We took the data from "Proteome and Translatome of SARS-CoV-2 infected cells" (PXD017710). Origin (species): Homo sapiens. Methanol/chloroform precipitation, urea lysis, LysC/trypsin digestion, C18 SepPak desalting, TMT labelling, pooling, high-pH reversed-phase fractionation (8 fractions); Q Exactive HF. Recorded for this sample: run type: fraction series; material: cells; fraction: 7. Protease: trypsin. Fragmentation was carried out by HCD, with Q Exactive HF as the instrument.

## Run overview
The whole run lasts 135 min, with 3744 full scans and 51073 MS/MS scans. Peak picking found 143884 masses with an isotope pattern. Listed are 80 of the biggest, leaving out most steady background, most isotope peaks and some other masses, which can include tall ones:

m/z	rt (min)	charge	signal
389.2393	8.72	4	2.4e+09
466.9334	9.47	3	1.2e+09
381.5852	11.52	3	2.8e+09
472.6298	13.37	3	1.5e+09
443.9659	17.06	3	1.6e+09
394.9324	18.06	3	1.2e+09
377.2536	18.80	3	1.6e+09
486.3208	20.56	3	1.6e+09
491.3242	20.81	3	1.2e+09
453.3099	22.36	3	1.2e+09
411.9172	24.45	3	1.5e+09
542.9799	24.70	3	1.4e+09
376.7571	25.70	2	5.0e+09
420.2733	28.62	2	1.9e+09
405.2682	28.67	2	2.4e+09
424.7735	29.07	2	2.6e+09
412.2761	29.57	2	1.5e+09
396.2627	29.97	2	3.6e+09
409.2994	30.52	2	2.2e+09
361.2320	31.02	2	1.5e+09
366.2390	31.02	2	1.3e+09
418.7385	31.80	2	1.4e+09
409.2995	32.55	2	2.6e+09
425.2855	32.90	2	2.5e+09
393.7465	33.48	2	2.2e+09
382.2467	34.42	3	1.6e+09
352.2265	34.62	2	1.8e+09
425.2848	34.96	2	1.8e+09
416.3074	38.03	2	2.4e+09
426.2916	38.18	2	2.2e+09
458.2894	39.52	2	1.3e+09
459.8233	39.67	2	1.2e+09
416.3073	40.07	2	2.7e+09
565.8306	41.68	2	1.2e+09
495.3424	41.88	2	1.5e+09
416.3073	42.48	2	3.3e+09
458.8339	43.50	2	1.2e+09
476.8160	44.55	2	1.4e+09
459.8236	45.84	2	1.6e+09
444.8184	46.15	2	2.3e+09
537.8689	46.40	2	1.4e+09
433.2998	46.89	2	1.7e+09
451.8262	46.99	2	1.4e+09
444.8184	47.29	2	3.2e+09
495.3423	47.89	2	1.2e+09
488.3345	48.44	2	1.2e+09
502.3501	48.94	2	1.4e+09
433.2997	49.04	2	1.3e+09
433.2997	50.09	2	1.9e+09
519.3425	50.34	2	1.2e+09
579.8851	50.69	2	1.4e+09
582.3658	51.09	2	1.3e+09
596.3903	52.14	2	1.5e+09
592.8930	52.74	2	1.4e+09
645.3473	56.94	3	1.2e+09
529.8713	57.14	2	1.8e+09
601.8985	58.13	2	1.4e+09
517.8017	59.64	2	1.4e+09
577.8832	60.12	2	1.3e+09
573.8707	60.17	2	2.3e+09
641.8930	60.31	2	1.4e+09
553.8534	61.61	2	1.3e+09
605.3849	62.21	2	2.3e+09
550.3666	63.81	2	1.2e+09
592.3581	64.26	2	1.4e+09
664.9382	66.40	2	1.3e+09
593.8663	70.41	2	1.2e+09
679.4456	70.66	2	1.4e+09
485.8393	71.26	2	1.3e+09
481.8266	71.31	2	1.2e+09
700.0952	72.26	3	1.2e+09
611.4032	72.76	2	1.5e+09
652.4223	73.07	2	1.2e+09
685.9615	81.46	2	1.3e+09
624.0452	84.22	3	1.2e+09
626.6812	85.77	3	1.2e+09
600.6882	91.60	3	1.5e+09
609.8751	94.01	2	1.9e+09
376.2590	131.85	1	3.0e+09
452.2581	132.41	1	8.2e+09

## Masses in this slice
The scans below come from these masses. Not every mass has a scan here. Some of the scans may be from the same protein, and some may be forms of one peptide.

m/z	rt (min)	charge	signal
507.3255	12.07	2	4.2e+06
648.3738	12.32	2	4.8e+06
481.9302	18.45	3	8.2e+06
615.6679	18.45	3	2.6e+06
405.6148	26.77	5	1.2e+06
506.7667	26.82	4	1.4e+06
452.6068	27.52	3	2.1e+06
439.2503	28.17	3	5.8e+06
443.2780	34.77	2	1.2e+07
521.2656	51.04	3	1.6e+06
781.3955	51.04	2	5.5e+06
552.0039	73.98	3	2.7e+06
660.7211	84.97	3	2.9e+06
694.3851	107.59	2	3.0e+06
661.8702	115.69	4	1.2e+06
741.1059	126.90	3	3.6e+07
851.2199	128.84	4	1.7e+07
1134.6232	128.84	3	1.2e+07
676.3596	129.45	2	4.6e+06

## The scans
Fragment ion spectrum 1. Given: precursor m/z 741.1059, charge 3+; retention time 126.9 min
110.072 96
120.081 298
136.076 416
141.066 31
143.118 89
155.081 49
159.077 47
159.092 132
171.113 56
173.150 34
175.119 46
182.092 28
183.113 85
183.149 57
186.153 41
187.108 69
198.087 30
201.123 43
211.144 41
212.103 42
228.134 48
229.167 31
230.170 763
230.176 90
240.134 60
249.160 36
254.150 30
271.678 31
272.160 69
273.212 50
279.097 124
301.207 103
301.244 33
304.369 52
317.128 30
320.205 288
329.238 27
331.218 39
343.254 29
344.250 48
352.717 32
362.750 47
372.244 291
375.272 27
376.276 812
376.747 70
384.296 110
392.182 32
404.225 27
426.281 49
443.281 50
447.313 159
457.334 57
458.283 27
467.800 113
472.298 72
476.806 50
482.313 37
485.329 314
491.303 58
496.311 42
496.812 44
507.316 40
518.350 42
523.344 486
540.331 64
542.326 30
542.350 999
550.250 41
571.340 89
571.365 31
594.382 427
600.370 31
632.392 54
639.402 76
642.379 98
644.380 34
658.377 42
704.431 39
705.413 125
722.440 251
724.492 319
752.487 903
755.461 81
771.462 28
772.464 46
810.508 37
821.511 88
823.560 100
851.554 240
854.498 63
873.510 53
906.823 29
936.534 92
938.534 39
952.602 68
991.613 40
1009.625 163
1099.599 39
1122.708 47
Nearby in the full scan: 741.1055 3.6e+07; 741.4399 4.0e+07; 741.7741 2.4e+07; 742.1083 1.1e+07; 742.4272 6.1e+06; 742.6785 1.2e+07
Marked peaks: 542.35 b4 | 752.49 b6 | 376.28 y1 | 230.17 tag ion | 523.34 y2 | 594.38 y3 | 136.08 immonium Y | 724.49 a6 | 485.33 b3 | 120.08 immonium F | 372.24 b2 | 722.44 y4 | 851.55 b7 | 1009.63 b9 | 705.41 y4-NH3 | 279.10 internal YD | 301.21 b1 | 823.56 a7 | 936.53 y6 | 143.12 internal LG-CO | 821.51 y5 | 183.11 internal VT-H2O | 639.40 b5 | 272.16 internal TGL | 952.60 b8 | 183.15 internal PL-CO | 457.33 a3 | 171.11 internal LG | 273.21 a1 | 155.08 internal GP | 228.13 internal VQ | 344.25 a2 | 1122.71 b10 | 159.08 internal TG | 201.12 internal VT | 211.14 internal PL | 991.61 b9-H2O | 1099.60 y7 | 704.43 y4-H2O | 392.18 internal LYD | 141.07 internal TG-H2O | 254.15 internal TGL-H2O
Candidate: [TMT6plex]-AALGPLVTGLYDVQAFK[TMT6plex]
Confidence: almost certain
Other contenders: -

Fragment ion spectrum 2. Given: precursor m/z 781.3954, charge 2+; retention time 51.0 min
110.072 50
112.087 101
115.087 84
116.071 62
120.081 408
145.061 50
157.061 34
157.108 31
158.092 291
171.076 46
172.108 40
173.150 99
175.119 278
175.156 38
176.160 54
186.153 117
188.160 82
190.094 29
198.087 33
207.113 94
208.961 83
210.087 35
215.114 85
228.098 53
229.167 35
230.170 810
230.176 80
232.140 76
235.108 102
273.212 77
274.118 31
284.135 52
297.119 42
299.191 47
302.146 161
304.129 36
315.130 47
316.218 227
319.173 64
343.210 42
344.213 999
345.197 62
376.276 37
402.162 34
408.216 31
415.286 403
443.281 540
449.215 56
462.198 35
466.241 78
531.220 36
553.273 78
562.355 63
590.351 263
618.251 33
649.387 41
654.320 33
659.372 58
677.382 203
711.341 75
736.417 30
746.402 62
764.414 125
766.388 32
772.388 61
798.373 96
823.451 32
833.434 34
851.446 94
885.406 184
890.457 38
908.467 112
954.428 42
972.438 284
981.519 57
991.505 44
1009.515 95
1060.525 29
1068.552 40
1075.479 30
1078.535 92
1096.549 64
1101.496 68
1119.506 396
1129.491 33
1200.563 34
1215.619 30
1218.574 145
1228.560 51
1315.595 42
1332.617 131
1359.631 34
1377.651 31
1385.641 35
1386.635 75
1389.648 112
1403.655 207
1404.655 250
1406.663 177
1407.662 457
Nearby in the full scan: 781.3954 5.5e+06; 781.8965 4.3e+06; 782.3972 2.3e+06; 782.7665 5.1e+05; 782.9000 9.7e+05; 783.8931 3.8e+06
Marked peaks: 344.21 b1 | 230.17 tag ion | 443.28 b2 | 120.08 immonium F | 415.29 a2 | 1119.51 y11 | 158.09 y1-NH3 | 972.44 y10 | 175.12 y1 | 590.35 b3 | 316.22 a1 | 677.38 b4 | 885.41 y9 | 302.15 y3-NH3 | 1218.57 y12 | 764.41 b5 | 908.47 b7 | 235.11 internal FS | 112.09 immonium R-NH3 | 798.37 y8 | 1009.52 b8 | 851.45 b6 | 207.11 internal FS-CO | 1078.54 b9-H2O | 215.11 y2-NH3 | 466.24 y4 | 553.27 y5 | 232.14 y2 | 711.34 y7 | 1101.50 y11-H2O | 1096.55 b9 | 319.17 y3 | 562.36 a3 | 746.40 b5-H2O | 772.39 p-H2O^2 | 659.37 b4-H2O | 981.52 a8 | 449.22 y4-NH3 | 145.06 internal SG | 991.51 b8-H2O | 954.43 y10-H2O | 649.39 a4 | 1068.55 a9 | 890.46 b7-H2O | 1200.56 y12-H2O | 833.43 b6-H2O | 654.32 y6 | 823.45 a6 | 157.11 y1-H2O | 736.42 a5
Candidate: [TMT6plex]-NVFSSSGTSFSGR
Confidence: almost certain
Other contenders: -

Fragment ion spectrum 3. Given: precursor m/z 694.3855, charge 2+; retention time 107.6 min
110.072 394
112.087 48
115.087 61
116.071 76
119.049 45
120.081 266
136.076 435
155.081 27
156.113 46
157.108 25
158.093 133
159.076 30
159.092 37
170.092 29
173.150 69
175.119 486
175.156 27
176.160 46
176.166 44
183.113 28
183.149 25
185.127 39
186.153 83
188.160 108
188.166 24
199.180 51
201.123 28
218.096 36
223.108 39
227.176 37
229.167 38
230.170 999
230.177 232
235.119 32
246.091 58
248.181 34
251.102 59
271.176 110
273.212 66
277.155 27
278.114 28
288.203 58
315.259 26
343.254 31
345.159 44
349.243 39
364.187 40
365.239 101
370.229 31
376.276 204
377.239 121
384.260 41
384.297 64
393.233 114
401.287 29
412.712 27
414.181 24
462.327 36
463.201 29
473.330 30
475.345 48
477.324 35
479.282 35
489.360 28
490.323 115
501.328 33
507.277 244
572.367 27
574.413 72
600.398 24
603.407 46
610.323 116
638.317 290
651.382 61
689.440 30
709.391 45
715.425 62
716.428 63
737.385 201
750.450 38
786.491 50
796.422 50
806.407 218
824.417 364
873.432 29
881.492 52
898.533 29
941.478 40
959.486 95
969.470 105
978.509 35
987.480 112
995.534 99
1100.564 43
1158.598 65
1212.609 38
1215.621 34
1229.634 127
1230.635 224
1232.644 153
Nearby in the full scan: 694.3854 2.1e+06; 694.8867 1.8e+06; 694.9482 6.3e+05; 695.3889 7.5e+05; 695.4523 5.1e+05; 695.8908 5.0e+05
Marked peaks: 230.17 tag ion | 175.12 y1 | 136.08 immonium Y | 824.42 b5 | 638.32 b3 | 507.28 b2 | 806.41 b5-H2O | 737.39 b4 | 158.09 y1-NH3 | 610.32 a3 | 393.23 b1 | 987.48 b6 | 271.18 y2-NH3 | 969.47 b6-H2O | 365.24 a1 | 995.53 y8 | 959.49 a6 | 651.38 y5 | 288.20 y2 | 881.49 y7 | 796.42 a5 | 112.09 immonium R-NH3 | 709.39 a4 | 345.16 internal NMV | 1100.56 b7 | 384.26 y3-NH3 | 364.19 internal SYL | 750.45 y6 | 978.51 y8-NH3 | 479.28 a2 | 401.29 y3 | 157.11 y1-H2O
Candidate: [TMT6plex]-YNMVSYLLR
Confidence: almost certain
Other contenders: -

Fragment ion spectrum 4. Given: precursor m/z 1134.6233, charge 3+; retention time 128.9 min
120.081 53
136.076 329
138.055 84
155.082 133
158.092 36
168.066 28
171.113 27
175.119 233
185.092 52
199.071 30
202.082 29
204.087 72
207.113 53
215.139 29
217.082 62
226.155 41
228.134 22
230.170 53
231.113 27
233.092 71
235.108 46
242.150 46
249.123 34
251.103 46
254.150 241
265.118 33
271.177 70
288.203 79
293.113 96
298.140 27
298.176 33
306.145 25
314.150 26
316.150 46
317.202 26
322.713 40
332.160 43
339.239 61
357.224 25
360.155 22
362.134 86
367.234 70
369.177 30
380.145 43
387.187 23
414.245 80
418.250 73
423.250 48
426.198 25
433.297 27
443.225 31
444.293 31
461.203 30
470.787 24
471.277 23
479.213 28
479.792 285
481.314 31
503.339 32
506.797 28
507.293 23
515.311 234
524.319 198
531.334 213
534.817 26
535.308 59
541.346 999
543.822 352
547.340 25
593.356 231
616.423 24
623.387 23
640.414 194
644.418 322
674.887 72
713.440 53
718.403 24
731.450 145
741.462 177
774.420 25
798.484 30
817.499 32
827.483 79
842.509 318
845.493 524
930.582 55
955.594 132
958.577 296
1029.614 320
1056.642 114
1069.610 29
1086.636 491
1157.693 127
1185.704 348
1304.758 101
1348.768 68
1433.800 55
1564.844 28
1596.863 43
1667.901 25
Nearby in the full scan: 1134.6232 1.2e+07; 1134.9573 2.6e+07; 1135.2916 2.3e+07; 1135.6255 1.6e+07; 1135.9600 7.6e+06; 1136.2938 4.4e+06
Marked peaks: 541.35 y5 | 845.49 b6 | 1086.64 b9 | 1185.70 b10 | 136.08 immonium Y | 644.42 b4 | 1029.61 b8 | 842.51 y8 | 958.58 b7 | 254.15 internal VPG | 175.12 y1 | 531.33 b3 | 524.32 y5-NH3 | 640.41 y6 | 741.46 y7 | 731.45 b5 | 155.08 internal PG | 955.59 y9 | 1157.69 y11 | 1056.64 y10 | 1304.76 y12 | 293.11 internal YE | 362.13 internal YSE-H2O | 827.48 b6-H2O | 288.20 y2 | 418.25 b2 | 233.09 internal YS-H2O | 271.18 y5^2 | 367.23 internal PGVI | 1348.77 b11 | 217.08 internal SE | 1433.80 y13 | 930.58 a7 | 713.44 b5-H2O | 230.17 tag ion | 207.11 internal AY-CO | 120.08 immonium F | 251.10 internal YS | 235.11 internal AY | 242.15 internal LAG | 316.15 internal SEV | 1596.86 y14 | 380.15 internal YSE | 158.09 y1-NH3 | 249.12 internal FT | 265.12 internal YE-CO | 298.18 internal TVP | 503.34 a3 | 817.50 a6 | 444.29 y4 | 199.07 internal SE-H2O | 1069.61 b9-NH3 | 215.14 internal TL | 202.08 internal SN | 1564.84 b13 | 479.21 internal VYSE | 298.14 internal SEV-H2O | 171.11 internal VA | 231.11 internal FT-H2O | 317.20 b1 | 306.15 internal AAY | 1667.90 y15 | 616.42 a4 | 387.19 internal SEVA | 623.39 y6-NH3 | 228.13 internal NL
Candidate: [TMT6plex]-STLLSNLAGVYSEVAAYEFTTLTTVPGVIR
Confidence: almost certain
Other contenders: -

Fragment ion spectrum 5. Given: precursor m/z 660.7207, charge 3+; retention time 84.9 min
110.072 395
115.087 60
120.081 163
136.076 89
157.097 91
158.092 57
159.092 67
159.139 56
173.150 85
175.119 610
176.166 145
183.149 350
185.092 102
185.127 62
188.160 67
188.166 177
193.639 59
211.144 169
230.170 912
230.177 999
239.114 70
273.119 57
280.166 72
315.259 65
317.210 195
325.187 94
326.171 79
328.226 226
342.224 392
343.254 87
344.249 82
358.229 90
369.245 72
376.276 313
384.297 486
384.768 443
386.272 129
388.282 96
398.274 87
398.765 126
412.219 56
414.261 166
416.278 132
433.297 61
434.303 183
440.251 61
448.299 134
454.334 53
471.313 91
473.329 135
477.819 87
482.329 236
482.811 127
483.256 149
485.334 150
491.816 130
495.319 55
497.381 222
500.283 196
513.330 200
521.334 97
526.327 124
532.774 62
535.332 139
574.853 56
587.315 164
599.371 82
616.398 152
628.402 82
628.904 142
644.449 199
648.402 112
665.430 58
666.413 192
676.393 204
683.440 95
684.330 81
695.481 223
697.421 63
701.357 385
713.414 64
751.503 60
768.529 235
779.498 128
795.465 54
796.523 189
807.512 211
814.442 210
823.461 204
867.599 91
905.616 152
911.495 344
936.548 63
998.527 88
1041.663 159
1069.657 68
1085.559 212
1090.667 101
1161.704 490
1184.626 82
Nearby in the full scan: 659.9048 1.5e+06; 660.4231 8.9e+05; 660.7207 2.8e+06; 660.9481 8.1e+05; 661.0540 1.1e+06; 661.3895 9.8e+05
Marked peaks: 230.17 tag ion | 175.12 y1 | 342.22 b4^2 | 701.36 y6 | 911.50 y8 | 482.33 b2-NH3 | 768.53 a5 | 1085.56 y10 | 814.44 y7 | 500.28 y4 | 666.41 b4-NH3 | 796.52 b5 | 587.32 y5 | 1041.66 a8 | 483.26 y4-NH3 | 535.33 b8^2 | 448.30 b6^2 | 491.82 b7^2 | 386.27 b1 | 779.50 b5-NH3 | 482.81 b7-H2O^2 | 398.77 b5^2 | 526.33 b8-H2O^2 | 683.44 b4 | 325.19 internal PLN | 998.53 y9 | 1184.63 y11 | 684.33 y6-NH3 | 326.17 internal PLD | 1069.66 b8 | 697.42 b11^2 | 193.64 b1^2 | 665.43 b4-H2O | 158.09 y1-NH3 | 273.12 y2-NH3 | 412.22 internal SPLN | 574.85 b9-H2O^2
Candidate: [TMT6plex]-RIPSIVSSPLNSPLDR
Confidence: almost certain
Other contenders: -

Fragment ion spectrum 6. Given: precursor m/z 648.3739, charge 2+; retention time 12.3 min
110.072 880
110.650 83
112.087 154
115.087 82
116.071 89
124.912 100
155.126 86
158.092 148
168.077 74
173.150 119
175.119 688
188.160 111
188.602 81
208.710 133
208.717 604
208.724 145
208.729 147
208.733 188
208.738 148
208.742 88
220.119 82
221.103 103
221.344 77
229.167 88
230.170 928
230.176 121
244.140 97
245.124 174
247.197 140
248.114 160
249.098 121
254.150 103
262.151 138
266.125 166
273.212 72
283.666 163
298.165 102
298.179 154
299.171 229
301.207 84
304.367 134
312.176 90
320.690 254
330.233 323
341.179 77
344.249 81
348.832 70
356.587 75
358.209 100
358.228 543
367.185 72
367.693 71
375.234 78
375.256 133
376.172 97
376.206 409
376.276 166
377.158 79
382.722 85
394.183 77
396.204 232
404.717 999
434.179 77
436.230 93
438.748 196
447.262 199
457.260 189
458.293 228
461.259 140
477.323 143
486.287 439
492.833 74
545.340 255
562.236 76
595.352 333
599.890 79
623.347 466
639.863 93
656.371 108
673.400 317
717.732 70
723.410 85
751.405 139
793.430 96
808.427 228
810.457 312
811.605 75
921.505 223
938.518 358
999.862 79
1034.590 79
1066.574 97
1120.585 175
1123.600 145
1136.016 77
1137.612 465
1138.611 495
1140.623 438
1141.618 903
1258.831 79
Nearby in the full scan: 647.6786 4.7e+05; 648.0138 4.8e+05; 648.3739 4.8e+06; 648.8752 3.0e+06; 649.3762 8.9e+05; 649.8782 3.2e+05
Marked peaks: 404.72 b5^2 | 230.17 tag ion | 110.07 immonium H | 175.12 y1 | 358.23 b1 | 623.35 b3 | 486.29 b2 | 376.21 b4^2 | 938.52 y8 | 595.35 a3 | 330.23 a1 | 673.40 y6 | 810.46 y7 | 545.34 y5 | 396.20 b5-NH3^2 | 299.17 internal QGI | 808.43 b5 | 458.29 a2 | 921.51 b6 | 245.12 y2-NH3 | 266.13 internal QH | 112.09 immonium R-NH3 | 158.09 y1-NH3 | 461.26 b6^2 | 751.41 b4 | 262.15 y2 | 656.37 y6-NH3 | 358.21 y3-NH3 | 244.14 y2-H2O | 793.43 y7-NH3 | 436.23 internal HQGI | 639.86 p-NH3^2 | 723.41 a4 | 1034.59 b7 | 375.23 y3 | 394.18 internal QHQ | 367.69 b4-NH3^2
Candidate: [TMT6plex]-QQHQGILSR
Confidence: almost certain
Other contenders: -

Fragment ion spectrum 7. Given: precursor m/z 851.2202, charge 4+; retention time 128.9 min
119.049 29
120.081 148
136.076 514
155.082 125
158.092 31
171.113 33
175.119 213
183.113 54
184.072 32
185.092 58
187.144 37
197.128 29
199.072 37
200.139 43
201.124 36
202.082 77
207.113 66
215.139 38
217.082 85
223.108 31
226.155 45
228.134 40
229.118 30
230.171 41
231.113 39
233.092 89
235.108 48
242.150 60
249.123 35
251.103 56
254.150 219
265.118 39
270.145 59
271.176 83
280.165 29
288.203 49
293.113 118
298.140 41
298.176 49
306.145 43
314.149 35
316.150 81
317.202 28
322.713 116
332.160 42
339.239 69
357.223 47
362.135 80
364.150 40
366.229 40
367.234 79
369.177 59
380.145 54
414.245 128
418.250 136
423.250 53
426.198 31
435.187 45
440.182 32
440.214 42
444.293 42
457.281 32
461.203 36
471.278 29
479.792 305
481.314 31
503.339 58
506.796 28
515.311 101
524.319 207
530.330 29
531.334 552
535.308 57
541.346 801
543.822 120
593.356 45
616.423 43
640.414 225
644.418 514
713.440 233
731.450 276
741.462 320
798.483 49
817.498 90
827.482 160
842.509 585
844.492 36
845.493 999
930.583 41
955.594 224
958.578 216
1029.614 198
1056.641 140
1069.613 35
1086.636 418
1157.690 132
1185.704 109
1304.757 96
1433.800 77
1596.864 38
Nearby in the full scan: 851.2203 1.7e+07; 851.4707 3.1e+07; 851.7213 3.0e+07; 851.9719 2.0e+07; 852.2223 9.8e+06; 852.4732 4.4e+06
Same neutral mass as scan 4, at another charge and at about the same time. The peaks in common include scan 4's y7, y8, y9, y10, y11, y12, y13 and y14.
Marked peaks: 845.49 b6 | 541.35 y5 | 842.51 y8 | 531.33 b3 | 136.08 immonium Y | 644.42 b4 | 1086.64 b9 | 741.46 y7 | 731.45 b5 | 713.44 b5-H2O | 640.41 y6 | 955.59 y9 | 254.15 internal VPG | 958.58 b7 | 175.12 y1 | 524.32 y5-NH3 | 1029.61 b8 | 827.48 b6-H2O | 120.08 immonium F | 1056.64 y10 | 418.25 b2 | 1157.69 y11 | 155.08 internal PG | 293.11 internal YE | 1185.70 b10 | 1304.76 y12 | 817.50 a6 | 233.09 internal YS-H2O | 217.08 internal SE | 271.18 y5^2 | 316.15 internal SEV | 362.14 internal YSE-H2O | 367.23 internal PGVI | 202.08 internal SN | 1433.80 y13 | 207.11 internal AY-CO | 242.15 internal LAG | 503.34 a3 | 251.10 internal YS | 183.11 internal LS-H2O | 380.15 internal YSE | 288.20 y2 | 298.18 internal TVP | 235.11 internal AY | 435.19 internal AAYE | 200.14 internal NL-CO | 306.15 internal AAY | 616.42 a4 | 444.29 y4 | 230.17 tag ion | 298.14 internal SEV-H2O | 930.58 a7 | 364.15 internal AYE | 228.13 internal NL | 231.11 internal FT-H2O | 265.12 internal YE-CO | 215.14 internal TL | 1596.86 y14 | 187.14 internal TL-CO | 199.07 internal SE-H2O | 201.12 internal LS | 1069.61 b9-NH3 | 249.12 internal FT | 171.11 internal VA | 184.07 internal SN-H2O | 440.18 internal YEF | 223.11 internal YS-CO | 158.09 y1-NH3 | 229.12 internal EV | 197.13 internal VP | 280.17 internal TVP-H2O | 317.20 b1
Candidate: [TMT6plex]-STLLSNLAGVYSEVAAYEFTTLTTVPGVIR
Confidence: almost certain
Other contenders: -

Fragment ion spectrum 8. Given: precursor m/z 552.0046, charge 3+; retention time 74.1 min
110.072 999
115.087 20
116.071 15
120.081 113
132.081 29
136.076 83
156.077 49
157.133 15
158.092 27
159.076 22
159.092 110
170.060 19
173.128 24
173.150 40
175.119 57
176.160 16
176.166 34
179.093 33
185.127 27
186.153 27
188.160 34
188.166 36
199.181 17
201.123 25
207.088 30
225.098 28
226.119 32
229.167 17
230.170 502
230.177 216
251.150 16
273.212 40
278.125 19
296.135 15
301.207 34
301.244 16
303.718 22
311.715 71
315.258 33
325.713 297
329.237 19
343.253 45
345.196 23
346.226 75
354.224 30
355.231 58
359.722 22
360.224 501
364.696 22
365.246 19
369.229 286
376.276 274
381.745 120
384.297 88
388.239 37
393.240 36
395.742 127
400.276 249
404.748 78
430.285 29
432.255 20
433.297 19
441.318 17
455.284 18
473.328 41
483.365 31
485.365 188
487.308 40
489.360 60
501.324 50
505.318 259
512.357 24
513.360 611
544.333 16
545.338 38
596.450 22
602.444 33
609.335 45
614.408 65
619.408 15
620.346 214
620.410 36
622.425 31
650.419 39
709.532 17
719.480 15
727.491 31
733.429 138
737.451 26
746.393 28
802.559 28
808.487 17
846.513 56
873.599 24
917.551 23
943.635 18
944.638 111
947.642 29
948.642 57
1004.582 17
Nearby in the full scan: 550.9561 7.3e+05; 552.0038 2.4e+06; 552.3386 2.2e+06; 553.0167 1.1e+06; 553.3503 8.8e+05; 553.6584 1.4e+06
Marked peaks: 110.07 immonium H | 513.36 b3 | 230.17 tag ion | 360.22 b5-H2O^2 | 325.71 b4^2 | 369.23 b5^2 | 376.28 y1 | 505.32 y2 | 400.28 b2 | 620.35 y3 | 485.37 a3 | 733.43 y4 | 395.74 b6-H2O^2 | 404.75 b6^2 | 846.51 y5 | 343.25 b1 | 487.31 y2-H2O | 650.42 b4 | 315.26 a1 | 622.43 a4 | 207.09 internal HS-H2O | 225.10 internal HS | 185.13 internal AL | 737.45 b5 | 917.55 y6 | 159.08 internal SA | 278.13 internal HSA-H2O | 1004.58 y7 | 808.49 b6 | 251.15 internal IH | 157.13 internal AL-CO | 296.14 internal HSA
Candidate: [TMT6plex]-LGIHSALLDEK[TMT6plex]
Confidence: almost certain
Other contenders: -

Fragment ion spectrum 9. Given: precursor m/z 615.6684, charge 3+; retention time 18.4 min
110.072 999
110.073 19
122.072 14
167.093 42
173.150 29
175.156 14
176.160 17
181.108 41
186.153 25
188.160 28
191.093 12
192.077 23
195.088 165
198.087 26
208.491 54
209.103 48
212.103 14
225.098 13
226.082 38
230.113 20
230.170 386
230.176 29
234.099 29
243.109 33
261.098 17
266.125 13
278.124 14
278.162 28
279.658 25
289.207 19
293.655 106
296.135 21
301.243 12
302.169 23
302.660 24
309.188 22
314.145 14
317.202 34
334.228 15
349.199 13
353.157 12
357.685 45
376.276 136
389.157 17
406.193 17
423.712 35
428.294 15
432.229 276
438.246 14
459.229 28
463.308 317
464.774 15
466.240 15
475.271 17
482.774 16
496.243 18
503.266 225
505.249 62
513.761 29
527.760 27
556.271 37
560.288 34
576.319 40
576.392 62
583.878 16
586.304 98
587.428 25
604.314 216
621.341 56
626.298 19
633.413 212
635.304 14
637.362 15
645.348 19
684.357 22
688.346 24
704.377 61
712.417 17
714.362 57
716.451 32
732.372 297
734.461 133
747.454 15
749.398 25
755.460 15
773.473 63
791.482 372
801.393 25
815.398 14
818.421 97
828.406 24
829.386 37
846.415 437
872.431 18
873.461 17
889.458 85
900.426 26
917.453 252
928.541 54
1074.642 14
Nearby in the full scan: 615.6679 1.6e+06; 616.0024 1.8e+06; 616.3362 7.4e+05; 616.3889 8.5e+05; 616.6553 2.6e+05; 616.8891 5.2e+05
Marked peaks: 110.07 immonium H | 846.42 b6 | 230.17 tag ion | 791.48 y6 | 463.31 y2 | 732.37 b5 | 432.23 b2 | 917.45 b7 | 503.27 b3 | 604.31 b4 | 633.41 y4 | 195.09 internal HG | 376.28 y1 | 734.46 y5 | 586.30 b4-H2O | 818.42 a6 | 889.46 a7 | 773.47 y6-H2O | 576.39 y3 | 704.38 a5 | 714.36 b5-H2O | 621.34 y10^2 | 928.54 y7 | 209.10 internal AH | 167.09 internal HG-CO | 181.11 internal AH-CO | 576.32 a4 | 556.27 b9^2 | 829.39 b6-NH3 | 317.20 b1 | 243.11 internal QN | 716.45 y5-H2O | 527.76 b8^2 | 900.43 b7-NH3 | 828.41 b6-H2O | 296.14 internal HGT | 230.11 internal TQ | 289.21 a1 | 626.30 b11-H2O^2 | 475.27 a3 | 464.77 y7^2 | 314.15 internal QNA | 635.30 b11^2 | 278.12 internal HGT-H2O | 212.10 internal TQ-H2O | 266.13 internal AHG | 353.16 internal HGTG
Candidate: [TMT6plex]-SDATQNAHGTGISK[TMT6plex]
Confidence: almost certain
Other contenders: -

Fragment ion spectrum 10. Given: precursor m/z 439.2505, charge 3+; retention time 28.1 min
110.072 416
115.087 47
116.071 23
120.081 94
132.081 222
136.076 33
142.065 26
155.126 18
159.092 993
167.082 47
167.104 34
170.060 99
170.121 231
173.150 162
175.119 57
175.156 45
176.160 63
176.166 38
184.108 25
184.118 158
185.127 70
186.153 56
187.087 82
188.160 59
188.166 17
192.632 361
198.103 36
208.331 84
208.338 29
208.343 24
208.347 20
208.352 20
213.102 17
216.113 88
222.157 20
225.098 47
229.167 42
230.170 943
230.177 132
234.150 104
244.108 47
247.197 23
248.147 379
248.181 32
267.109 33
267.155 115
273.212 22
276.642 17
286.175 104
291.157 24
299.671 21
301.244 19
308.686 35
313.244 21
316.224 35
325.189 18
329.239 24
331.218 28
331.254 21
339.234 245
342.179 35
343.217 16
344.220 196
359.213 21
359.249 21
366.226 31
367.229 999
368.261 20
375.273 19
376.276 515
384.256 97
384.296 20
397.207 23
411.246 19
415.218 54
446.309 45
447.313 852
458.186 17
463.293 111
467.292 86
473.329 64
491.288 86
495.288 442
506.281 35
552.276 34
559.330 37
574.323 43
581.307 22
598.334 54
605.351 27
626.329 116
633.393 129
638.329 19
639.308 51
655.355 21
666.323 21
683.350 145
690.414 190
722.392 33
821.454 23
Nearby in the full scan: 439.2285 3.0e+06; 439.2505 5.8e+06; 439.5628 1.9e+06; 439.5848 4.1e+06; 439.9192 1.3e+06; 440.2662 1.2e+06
Marked peaks: 367.23 b1 | 159.09 immonium W | 230.17 tag ion | 447.31 y2 | 376.28 y1 | 495.29 b2 | 110.07 immonium H | 248.15 b2^2 | 339.23 a1 | 690.41 y4 | 184.12 b1^2 | 683.35 b4 | 633.39 y3 | 626.33 b3 | 216.11 internal GW-CO | 467.29 a2 | 598.33 a3 | 244.11 internal GW | 308.69 y3-NH3^2 | 342.18 b4^2 | 821.45 y5 | 666.32 b4-NH3 | 359.25 y1-NH3 | 655.36 a4
Candidate: [TMT6plex]-HQMGWAK[TMT6plex]
Confidence: almost certain
Other contenders: -

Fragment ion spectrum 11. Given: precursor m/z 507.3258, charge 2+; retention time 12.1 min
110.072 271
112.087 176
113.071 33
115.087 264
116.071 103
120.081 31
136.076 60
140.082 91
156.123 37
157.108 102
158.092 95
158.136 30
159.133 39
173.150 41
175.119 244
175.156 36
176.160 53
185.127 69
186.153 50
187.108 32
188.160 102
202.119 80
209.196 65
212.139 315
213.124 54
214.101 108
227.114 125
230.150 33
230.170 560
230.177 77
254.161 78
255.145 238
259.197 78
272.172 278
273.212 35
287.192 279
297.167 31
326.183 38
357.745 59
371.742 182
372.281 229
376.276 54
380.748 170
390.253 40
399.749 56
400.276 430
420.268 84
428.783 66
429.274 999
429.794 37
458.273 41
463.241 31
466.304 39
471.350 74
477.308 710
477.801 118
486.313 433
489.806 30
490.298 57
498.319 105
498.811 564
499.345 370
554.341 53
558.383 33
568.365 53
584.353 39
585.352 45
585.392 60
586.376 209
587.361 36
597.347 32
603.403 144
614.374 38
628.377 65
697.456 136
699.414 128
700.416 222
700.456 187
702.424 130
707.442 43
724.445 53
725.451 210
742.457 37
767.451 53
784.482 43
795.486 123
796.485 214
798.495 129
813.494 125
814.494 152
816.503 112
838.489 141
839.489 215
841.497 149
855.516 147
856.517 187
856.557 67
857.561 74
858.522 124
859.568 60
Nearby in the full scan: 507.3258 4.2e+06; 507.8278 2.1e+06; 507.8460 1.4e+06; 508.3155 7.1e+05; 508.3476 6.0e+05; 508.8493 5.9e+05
Marked peaks: 498.81 p-NH3^2 | 230.17 tag ion | 400.28 b2 | 499.35 b3 | 287.19 b1 | 272.17 y2 | 175.12 y1 | 255.15 y2-NH3 | 372.28 a2 | 725.45 b5-NH3 | 586.38 b4 | 371.74 b5^2 | 112.09 immonium R-NH3 | 498.32 p-H2O^2 | 157.11 y1-H2O | 158.09 y1-NH3 | 420.27 b6^2 | 254.16 y2-H2O | 259.20 a1 | 471.35 a3 | 568.37 b4-H2O | 614.37 y5 | 558.38 a4 | 597.35 y5-NH3
Candidate: [TMT6plex]-GIVSRPR
Confidence: almost certain
Other contenders: -

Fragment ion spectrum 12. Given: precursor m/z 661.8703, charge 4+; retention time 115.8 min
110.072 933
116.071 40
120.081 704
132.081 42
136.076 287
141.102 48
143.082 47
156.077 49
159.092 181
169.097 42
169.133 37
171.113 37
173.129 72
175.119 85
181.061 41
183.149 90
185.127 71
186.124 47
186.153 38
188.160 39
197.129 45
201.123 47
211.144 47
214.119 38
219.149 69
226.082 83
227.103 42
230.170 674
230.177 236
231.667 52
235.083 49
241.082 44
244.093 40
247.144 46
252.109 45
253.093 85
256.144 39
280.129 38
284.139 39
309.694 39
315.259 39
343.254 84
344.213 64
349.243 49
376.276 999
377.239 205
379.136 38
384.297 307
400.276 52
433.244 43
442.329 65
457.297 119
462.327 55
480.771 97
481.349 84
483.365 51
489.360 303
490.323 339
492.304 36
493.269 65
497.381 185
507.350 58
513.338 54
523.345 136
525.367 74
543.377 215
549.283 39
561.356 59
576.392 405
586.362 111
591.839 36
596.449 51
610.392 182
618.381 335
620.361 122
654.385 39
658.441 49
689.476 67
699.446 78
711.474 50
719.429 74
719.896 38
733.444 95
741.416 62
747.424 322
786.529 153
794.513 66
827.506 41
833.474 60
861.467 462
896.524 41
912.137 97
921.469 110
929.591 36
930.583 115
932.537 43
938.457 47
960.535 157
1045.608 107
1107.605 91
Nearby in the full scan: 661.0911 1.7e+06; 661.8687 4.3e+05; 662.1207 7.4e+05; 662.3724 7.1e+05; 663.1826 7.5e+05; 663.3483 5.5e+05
Marked peaks: 376.28 y1 | 110.07 immonium H | 120.08 immonium F | 230.17 tag ion | 861.47 b5 | 576.39 y3 | 490.32 b2 | 618.38 b3 | 747.42 b4 | 489.36 y2 | 377.24 b1 | 960.54 b6 | 786.53 y5 | 930.58 y7 | 1045.61 y8 | 1107.61 b7 | 183.15 internal PL-CO | 253.09 internal HN[Deamidated] | 226.08 internal EN-H2O | 719.43 a4 | 173.13 internal LS-CO | 219.15 internal VF-CO | 689.48 y4 | 833.47 a5 | 462.33 a2 | 349.24 a1 | 143.08 internal AA | 201.12 internal LS | 211.14 internal PL | 186.12 internal NV-CO | 247.14 internal VF | 252.11 internal NH | 932.54 a6 | 244.09 internal EN | 719.90 y12^2 | 214.12 internal NV | 171.11 internal VA | 591.84 y9^2
Candidate: [TMT6plex]-FIQENVFVAANHN[Deamidated]GSPLSIK[TMT6plex]
Confidence: almost certain
Other contenders: -

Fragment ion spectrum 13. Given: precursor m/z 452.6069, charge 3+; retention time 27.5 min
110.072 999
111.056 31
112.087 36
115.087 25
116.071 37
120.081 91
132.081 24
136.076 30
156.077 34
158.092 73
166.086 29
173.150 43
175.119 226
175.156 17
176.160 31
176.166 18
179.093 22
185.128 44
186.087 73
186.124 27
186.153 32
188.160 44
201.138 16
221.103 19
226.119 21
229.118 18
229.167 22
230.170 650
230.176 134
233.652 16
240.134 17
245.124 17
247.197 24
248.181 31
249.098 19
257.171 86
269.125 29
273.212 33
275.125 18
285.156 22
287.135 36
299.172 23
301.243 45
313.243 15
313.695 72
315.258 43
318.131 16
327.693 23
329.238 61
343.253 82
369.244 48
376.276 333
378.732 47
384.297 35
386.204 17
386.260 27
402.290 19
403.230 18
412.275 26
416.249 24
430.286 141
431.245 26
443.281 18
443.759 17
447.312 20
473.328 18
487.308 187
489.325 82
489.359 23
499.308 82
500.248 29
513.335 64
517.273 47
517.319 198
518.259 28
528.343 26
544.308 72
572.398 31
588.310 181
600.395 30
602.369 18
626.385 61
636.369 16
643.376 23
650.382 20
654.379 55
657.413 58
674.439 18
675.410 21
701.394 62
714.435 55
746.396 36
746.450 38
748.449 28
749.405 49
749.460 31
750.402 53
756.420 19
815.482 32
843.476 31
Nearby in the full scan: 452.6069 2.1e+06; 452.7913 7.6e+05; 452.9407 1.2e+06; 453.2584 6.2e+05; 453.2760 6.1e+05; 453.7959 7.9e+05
Marked peaks: 110.07 immonium H | 230.17 tag ion | 376.28 y1 | 487.31 b3 | 430.29 b2 | 257.17 y2^2 | 513.34 y2 | 329.24 b1 | 657.41 b5 | 714.44 b6 | 301.24 a1 | 815.48 a7 | 843.48 b7 | 572.40 a4 | 600.40 b4 | 412.28 b2-H2O | 285.16 internal GLGG | 756.42 y5 | 402.29 a2
Candidate: [TMT6plex]-VTGLGGEHK[TMT6plex]
Confidence: almost certain
Other contenders: -

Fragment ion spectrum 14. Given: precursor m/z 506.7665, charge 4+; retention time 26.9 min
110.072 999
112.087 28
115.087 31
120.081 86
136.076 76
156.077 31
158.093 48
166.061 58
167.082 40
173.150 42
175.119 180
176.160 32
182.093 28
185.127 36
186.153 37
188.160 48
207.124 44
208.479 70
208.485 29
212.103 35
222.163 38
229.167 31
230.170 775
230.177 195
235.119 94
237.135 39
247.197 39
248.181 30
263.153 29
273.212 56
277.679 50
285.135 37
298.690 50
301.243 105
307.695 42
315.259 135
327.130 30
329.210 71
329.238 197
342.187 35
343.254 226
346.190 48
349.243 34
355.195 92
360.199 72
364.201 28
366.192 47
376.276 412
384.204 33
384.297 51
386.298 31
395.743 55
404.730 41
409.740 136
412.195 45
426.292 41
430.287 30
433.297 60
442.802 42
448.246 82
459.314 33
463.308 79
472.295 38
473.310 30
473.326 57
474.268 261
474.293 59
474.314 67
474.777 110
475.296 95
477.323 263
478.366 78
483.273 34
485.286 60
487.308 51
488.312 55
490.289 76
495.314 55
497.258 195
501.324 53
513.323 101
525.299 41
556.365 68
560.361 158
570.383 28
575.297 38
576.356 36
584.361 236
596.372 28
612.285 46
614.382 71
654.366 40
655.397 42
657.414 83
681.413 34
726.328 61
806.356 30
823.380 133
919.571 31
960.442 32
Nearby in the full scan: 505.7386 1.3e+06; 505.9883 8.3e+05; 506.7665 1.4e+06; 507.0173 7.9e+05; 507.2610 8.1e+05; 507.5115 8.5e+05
Marked peaks: 110.07 immonium H | 230.17 tag ion | 474.27 b7-H2O^2 | 584.36 b4 | 329.24 b1 | 497.26 y4 | 175.12 y1 | 409.74 b6^2 | 823.38 y7 | 301.24 a1 | 513.32 b3 | 120.08 immonium F | 360.20 y3 | 556.37 a4 | 726.33 y6 | 495.31 b3-H2O | 158.09 y1-NH3 | 612.29 y5 | 412.20 y7^2 | 426.29 b2 | 342.19 y3-H2O | 681.41 b5 | 483.27 b7^2 | 384.20 internal HFV | 960.44 y8 | 806.36 y7-NH3 | 327.13 internal PND | 112.09 immonium R-NH3
Candidate: [TMT6plex]-VPSAPHFVHPNDHANR
Confidence: almost certain
Other contenders: -

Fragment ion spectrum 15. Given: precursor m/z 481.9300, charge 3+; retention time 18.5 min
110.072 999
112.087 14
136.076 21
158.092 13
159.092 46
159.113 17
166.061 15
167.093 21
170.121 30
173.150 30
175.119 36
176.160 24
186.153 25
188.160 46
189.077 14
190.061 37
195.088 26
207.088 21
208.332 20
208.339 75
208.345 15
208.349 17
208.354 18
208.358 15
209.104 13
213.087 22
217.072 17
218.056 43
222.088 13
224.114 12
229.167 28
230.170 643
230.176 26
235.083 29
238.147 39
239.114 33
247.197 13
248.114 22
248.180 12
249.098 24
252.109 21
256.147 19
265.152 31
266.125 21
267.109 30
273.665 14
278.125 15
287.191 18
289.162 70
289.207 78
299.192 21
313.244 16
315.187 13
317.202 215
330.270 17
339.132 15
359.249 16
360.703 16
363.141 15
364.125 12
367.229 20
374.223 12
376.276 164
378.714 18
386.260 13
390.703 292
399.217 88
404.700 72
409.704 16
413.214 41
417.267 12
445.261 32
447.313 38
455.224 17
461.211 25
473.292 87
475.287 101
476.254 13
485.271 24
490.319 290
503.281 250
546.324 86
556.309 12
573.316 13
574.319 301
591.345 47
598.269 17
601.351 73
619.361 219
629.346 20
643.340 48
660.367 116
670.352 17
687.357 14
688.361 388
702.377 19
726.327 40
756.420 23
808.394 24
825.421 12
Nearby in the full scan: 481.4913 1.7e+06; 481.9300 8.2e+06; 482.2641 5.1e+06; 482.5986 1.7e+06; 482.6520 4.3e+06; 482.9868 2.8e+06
Marked peaks: 110.07 immonium H | 230.17 tag ion | 688.36 b4 | 574.32 b3 | 490.32 y2 | 503.28 b2 | 619.36 y3 | 317.20 b1 | 376.28 y1 | 660.37 a4 | 475.29 a2 | 473.29 y2-NH3 | 546.32 a3 | 289.21 a1 | 601.35 y3-H2O | 404.70 b5-NH3^2 | 159.09 immonium W | 413.21 b5^2 | 239.11 internal HE-CO | 267.11 internal HE | 485.27 b2-H2O | 249.10 internal HE-H2O | 808.39 b5-NH3 | 756.42 y4 | 252.11 internal NH | 378.71 y4^2 | 670.35 b4-H2O | 359.25 y1-NH3 | 476.25 p-NH3^3 | 825.42 b5 | 556.31 b3-H2O | 224.11 internal NH-CO
Candidate: [TMT6plex]-SWANHENK[TMT6plex]
Confidence: almost certain
Other contenders: -

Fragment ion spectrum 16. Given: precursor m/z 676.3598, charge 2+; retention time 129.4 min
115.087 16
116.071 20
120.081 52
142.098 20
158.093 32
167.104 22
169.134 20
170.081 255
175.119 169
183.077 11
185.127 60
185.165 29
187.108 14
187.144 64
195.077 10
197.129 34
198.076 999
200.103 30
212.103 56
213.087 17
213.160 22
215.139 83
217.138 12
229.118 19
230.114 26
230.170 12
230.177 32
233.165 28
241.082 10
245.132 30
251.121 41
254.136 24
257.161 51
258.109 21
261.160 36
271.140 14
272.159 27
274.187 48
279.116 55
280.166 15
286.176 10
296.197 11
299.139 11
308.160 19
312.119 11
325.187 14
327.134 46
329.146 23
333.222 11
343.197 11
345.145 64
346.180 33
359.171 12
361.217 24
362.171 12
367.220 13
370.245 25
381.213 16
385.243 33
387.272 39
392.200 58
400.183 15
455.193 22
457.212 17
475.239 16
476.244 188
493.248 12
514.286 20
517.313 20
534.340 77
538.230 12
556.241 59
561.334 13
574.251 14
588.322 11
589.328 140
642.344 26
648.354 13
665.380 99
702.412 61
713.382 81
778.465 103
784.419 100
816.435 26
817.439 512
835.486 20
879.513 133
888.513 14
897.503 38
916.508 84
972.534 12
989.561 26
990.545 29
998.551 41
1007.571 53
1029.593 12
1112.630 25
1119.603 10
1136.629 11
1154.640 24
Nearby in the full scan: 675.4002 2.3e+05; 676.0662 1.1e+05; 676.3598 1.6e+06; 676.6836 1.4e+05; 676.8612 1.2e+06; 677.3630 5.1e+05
Marked peaks: no assignments
Candidate: no reliable match

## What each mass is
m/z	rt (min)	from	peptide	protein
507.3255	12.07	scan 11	[TMT6plex]-GIVSRPR	UMPS
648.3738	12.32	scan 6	[TMT6plex]-QQHQGILSR	NUP153
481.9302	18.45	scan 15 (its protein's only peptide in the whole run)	[TMT6plex]-SWANHENK[TMT6plex]	UEVLD (rests on one peptide)
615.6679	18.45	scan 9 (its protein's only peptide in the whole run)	[TMT6plex]-SDATQNAHGTGISK[TMT6plex]	FOXJ3 (rests on one peptide)
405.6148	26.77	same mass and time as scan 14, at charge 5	[TMT6plex]-VPSAPHFVHPNDHANR	GNL3L
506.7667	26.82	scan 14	[TMT6plex]-VPSAPHFVHPNDHANR	GNL3L
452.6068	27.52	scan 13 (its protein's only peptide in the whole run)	[TMT6plex]-VTGLGGEHK[TMT6plex]	KSR1 (rests on one peptide)
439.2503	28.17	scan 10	[TMT6plex]-HQMGWAK[TMT6plex]	GNL3L
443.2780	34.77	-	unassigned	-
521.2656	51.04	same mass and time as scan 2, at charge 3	[TMT6plex]-NVFSSSGTSFSGR	NUP153
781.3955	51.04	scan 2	[TMT6plex]-NVFSSSGTSFSGR	NUP153
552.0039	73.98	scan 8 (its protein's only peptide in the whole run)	[TMT6plex]-LGIHSALLDEK[TMT6plex]	GLRX5 (rests on one peptide)
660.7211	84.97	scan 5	[TMT6plex]-RIPSIVSSPLNSPLDR	NUP153
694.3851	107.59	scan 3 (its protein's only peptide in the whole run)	[TMT6plex]-YNMVSYLLR	GPAT3 (rests on one peptide)
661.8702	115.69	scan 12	[TMT6plex]-FIQENVFVAANHN[Deamidated]GSPLSIK[TMT6plex]	UMPS
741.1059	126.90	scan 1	[TMT6plex]-AALGPLVTGLYDVQAFK[TMT6plex]	UMPS
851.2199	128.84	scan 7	[TMT6plex]-STLLSNLAGVYSEVAAYEFTTLTTVPGVIR	DRG1
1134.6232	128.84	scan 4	[TMT6plex]-STLLSNLAGVYSEVAAYEFTTLTTVPGVIR	DRG1
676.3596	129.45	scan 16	unassigned	-

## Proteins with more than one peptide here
- Scans 1, 11 and 12: 3 peptides of Uridine 5'-monophosphate synthase (UMPS, P11172). These scans cover residues 6-22, 42-48 and 200-219 of its 480 residues.
- Scans 2, 5 and 6: 3 peptides of Nuclear pore complex protein Nup153 (NUP153, P49790). These scans cover residues 34-42, 327-342 and 1453-1465 of its 1475 residues.
- Scans 10 and 14: 2 peptides of Guanine nucleotide-binding protein-like 3-like protein (GNL3L, Q9NVN8). These scans cover residues 40-55 and 496-502 of its 582 residues.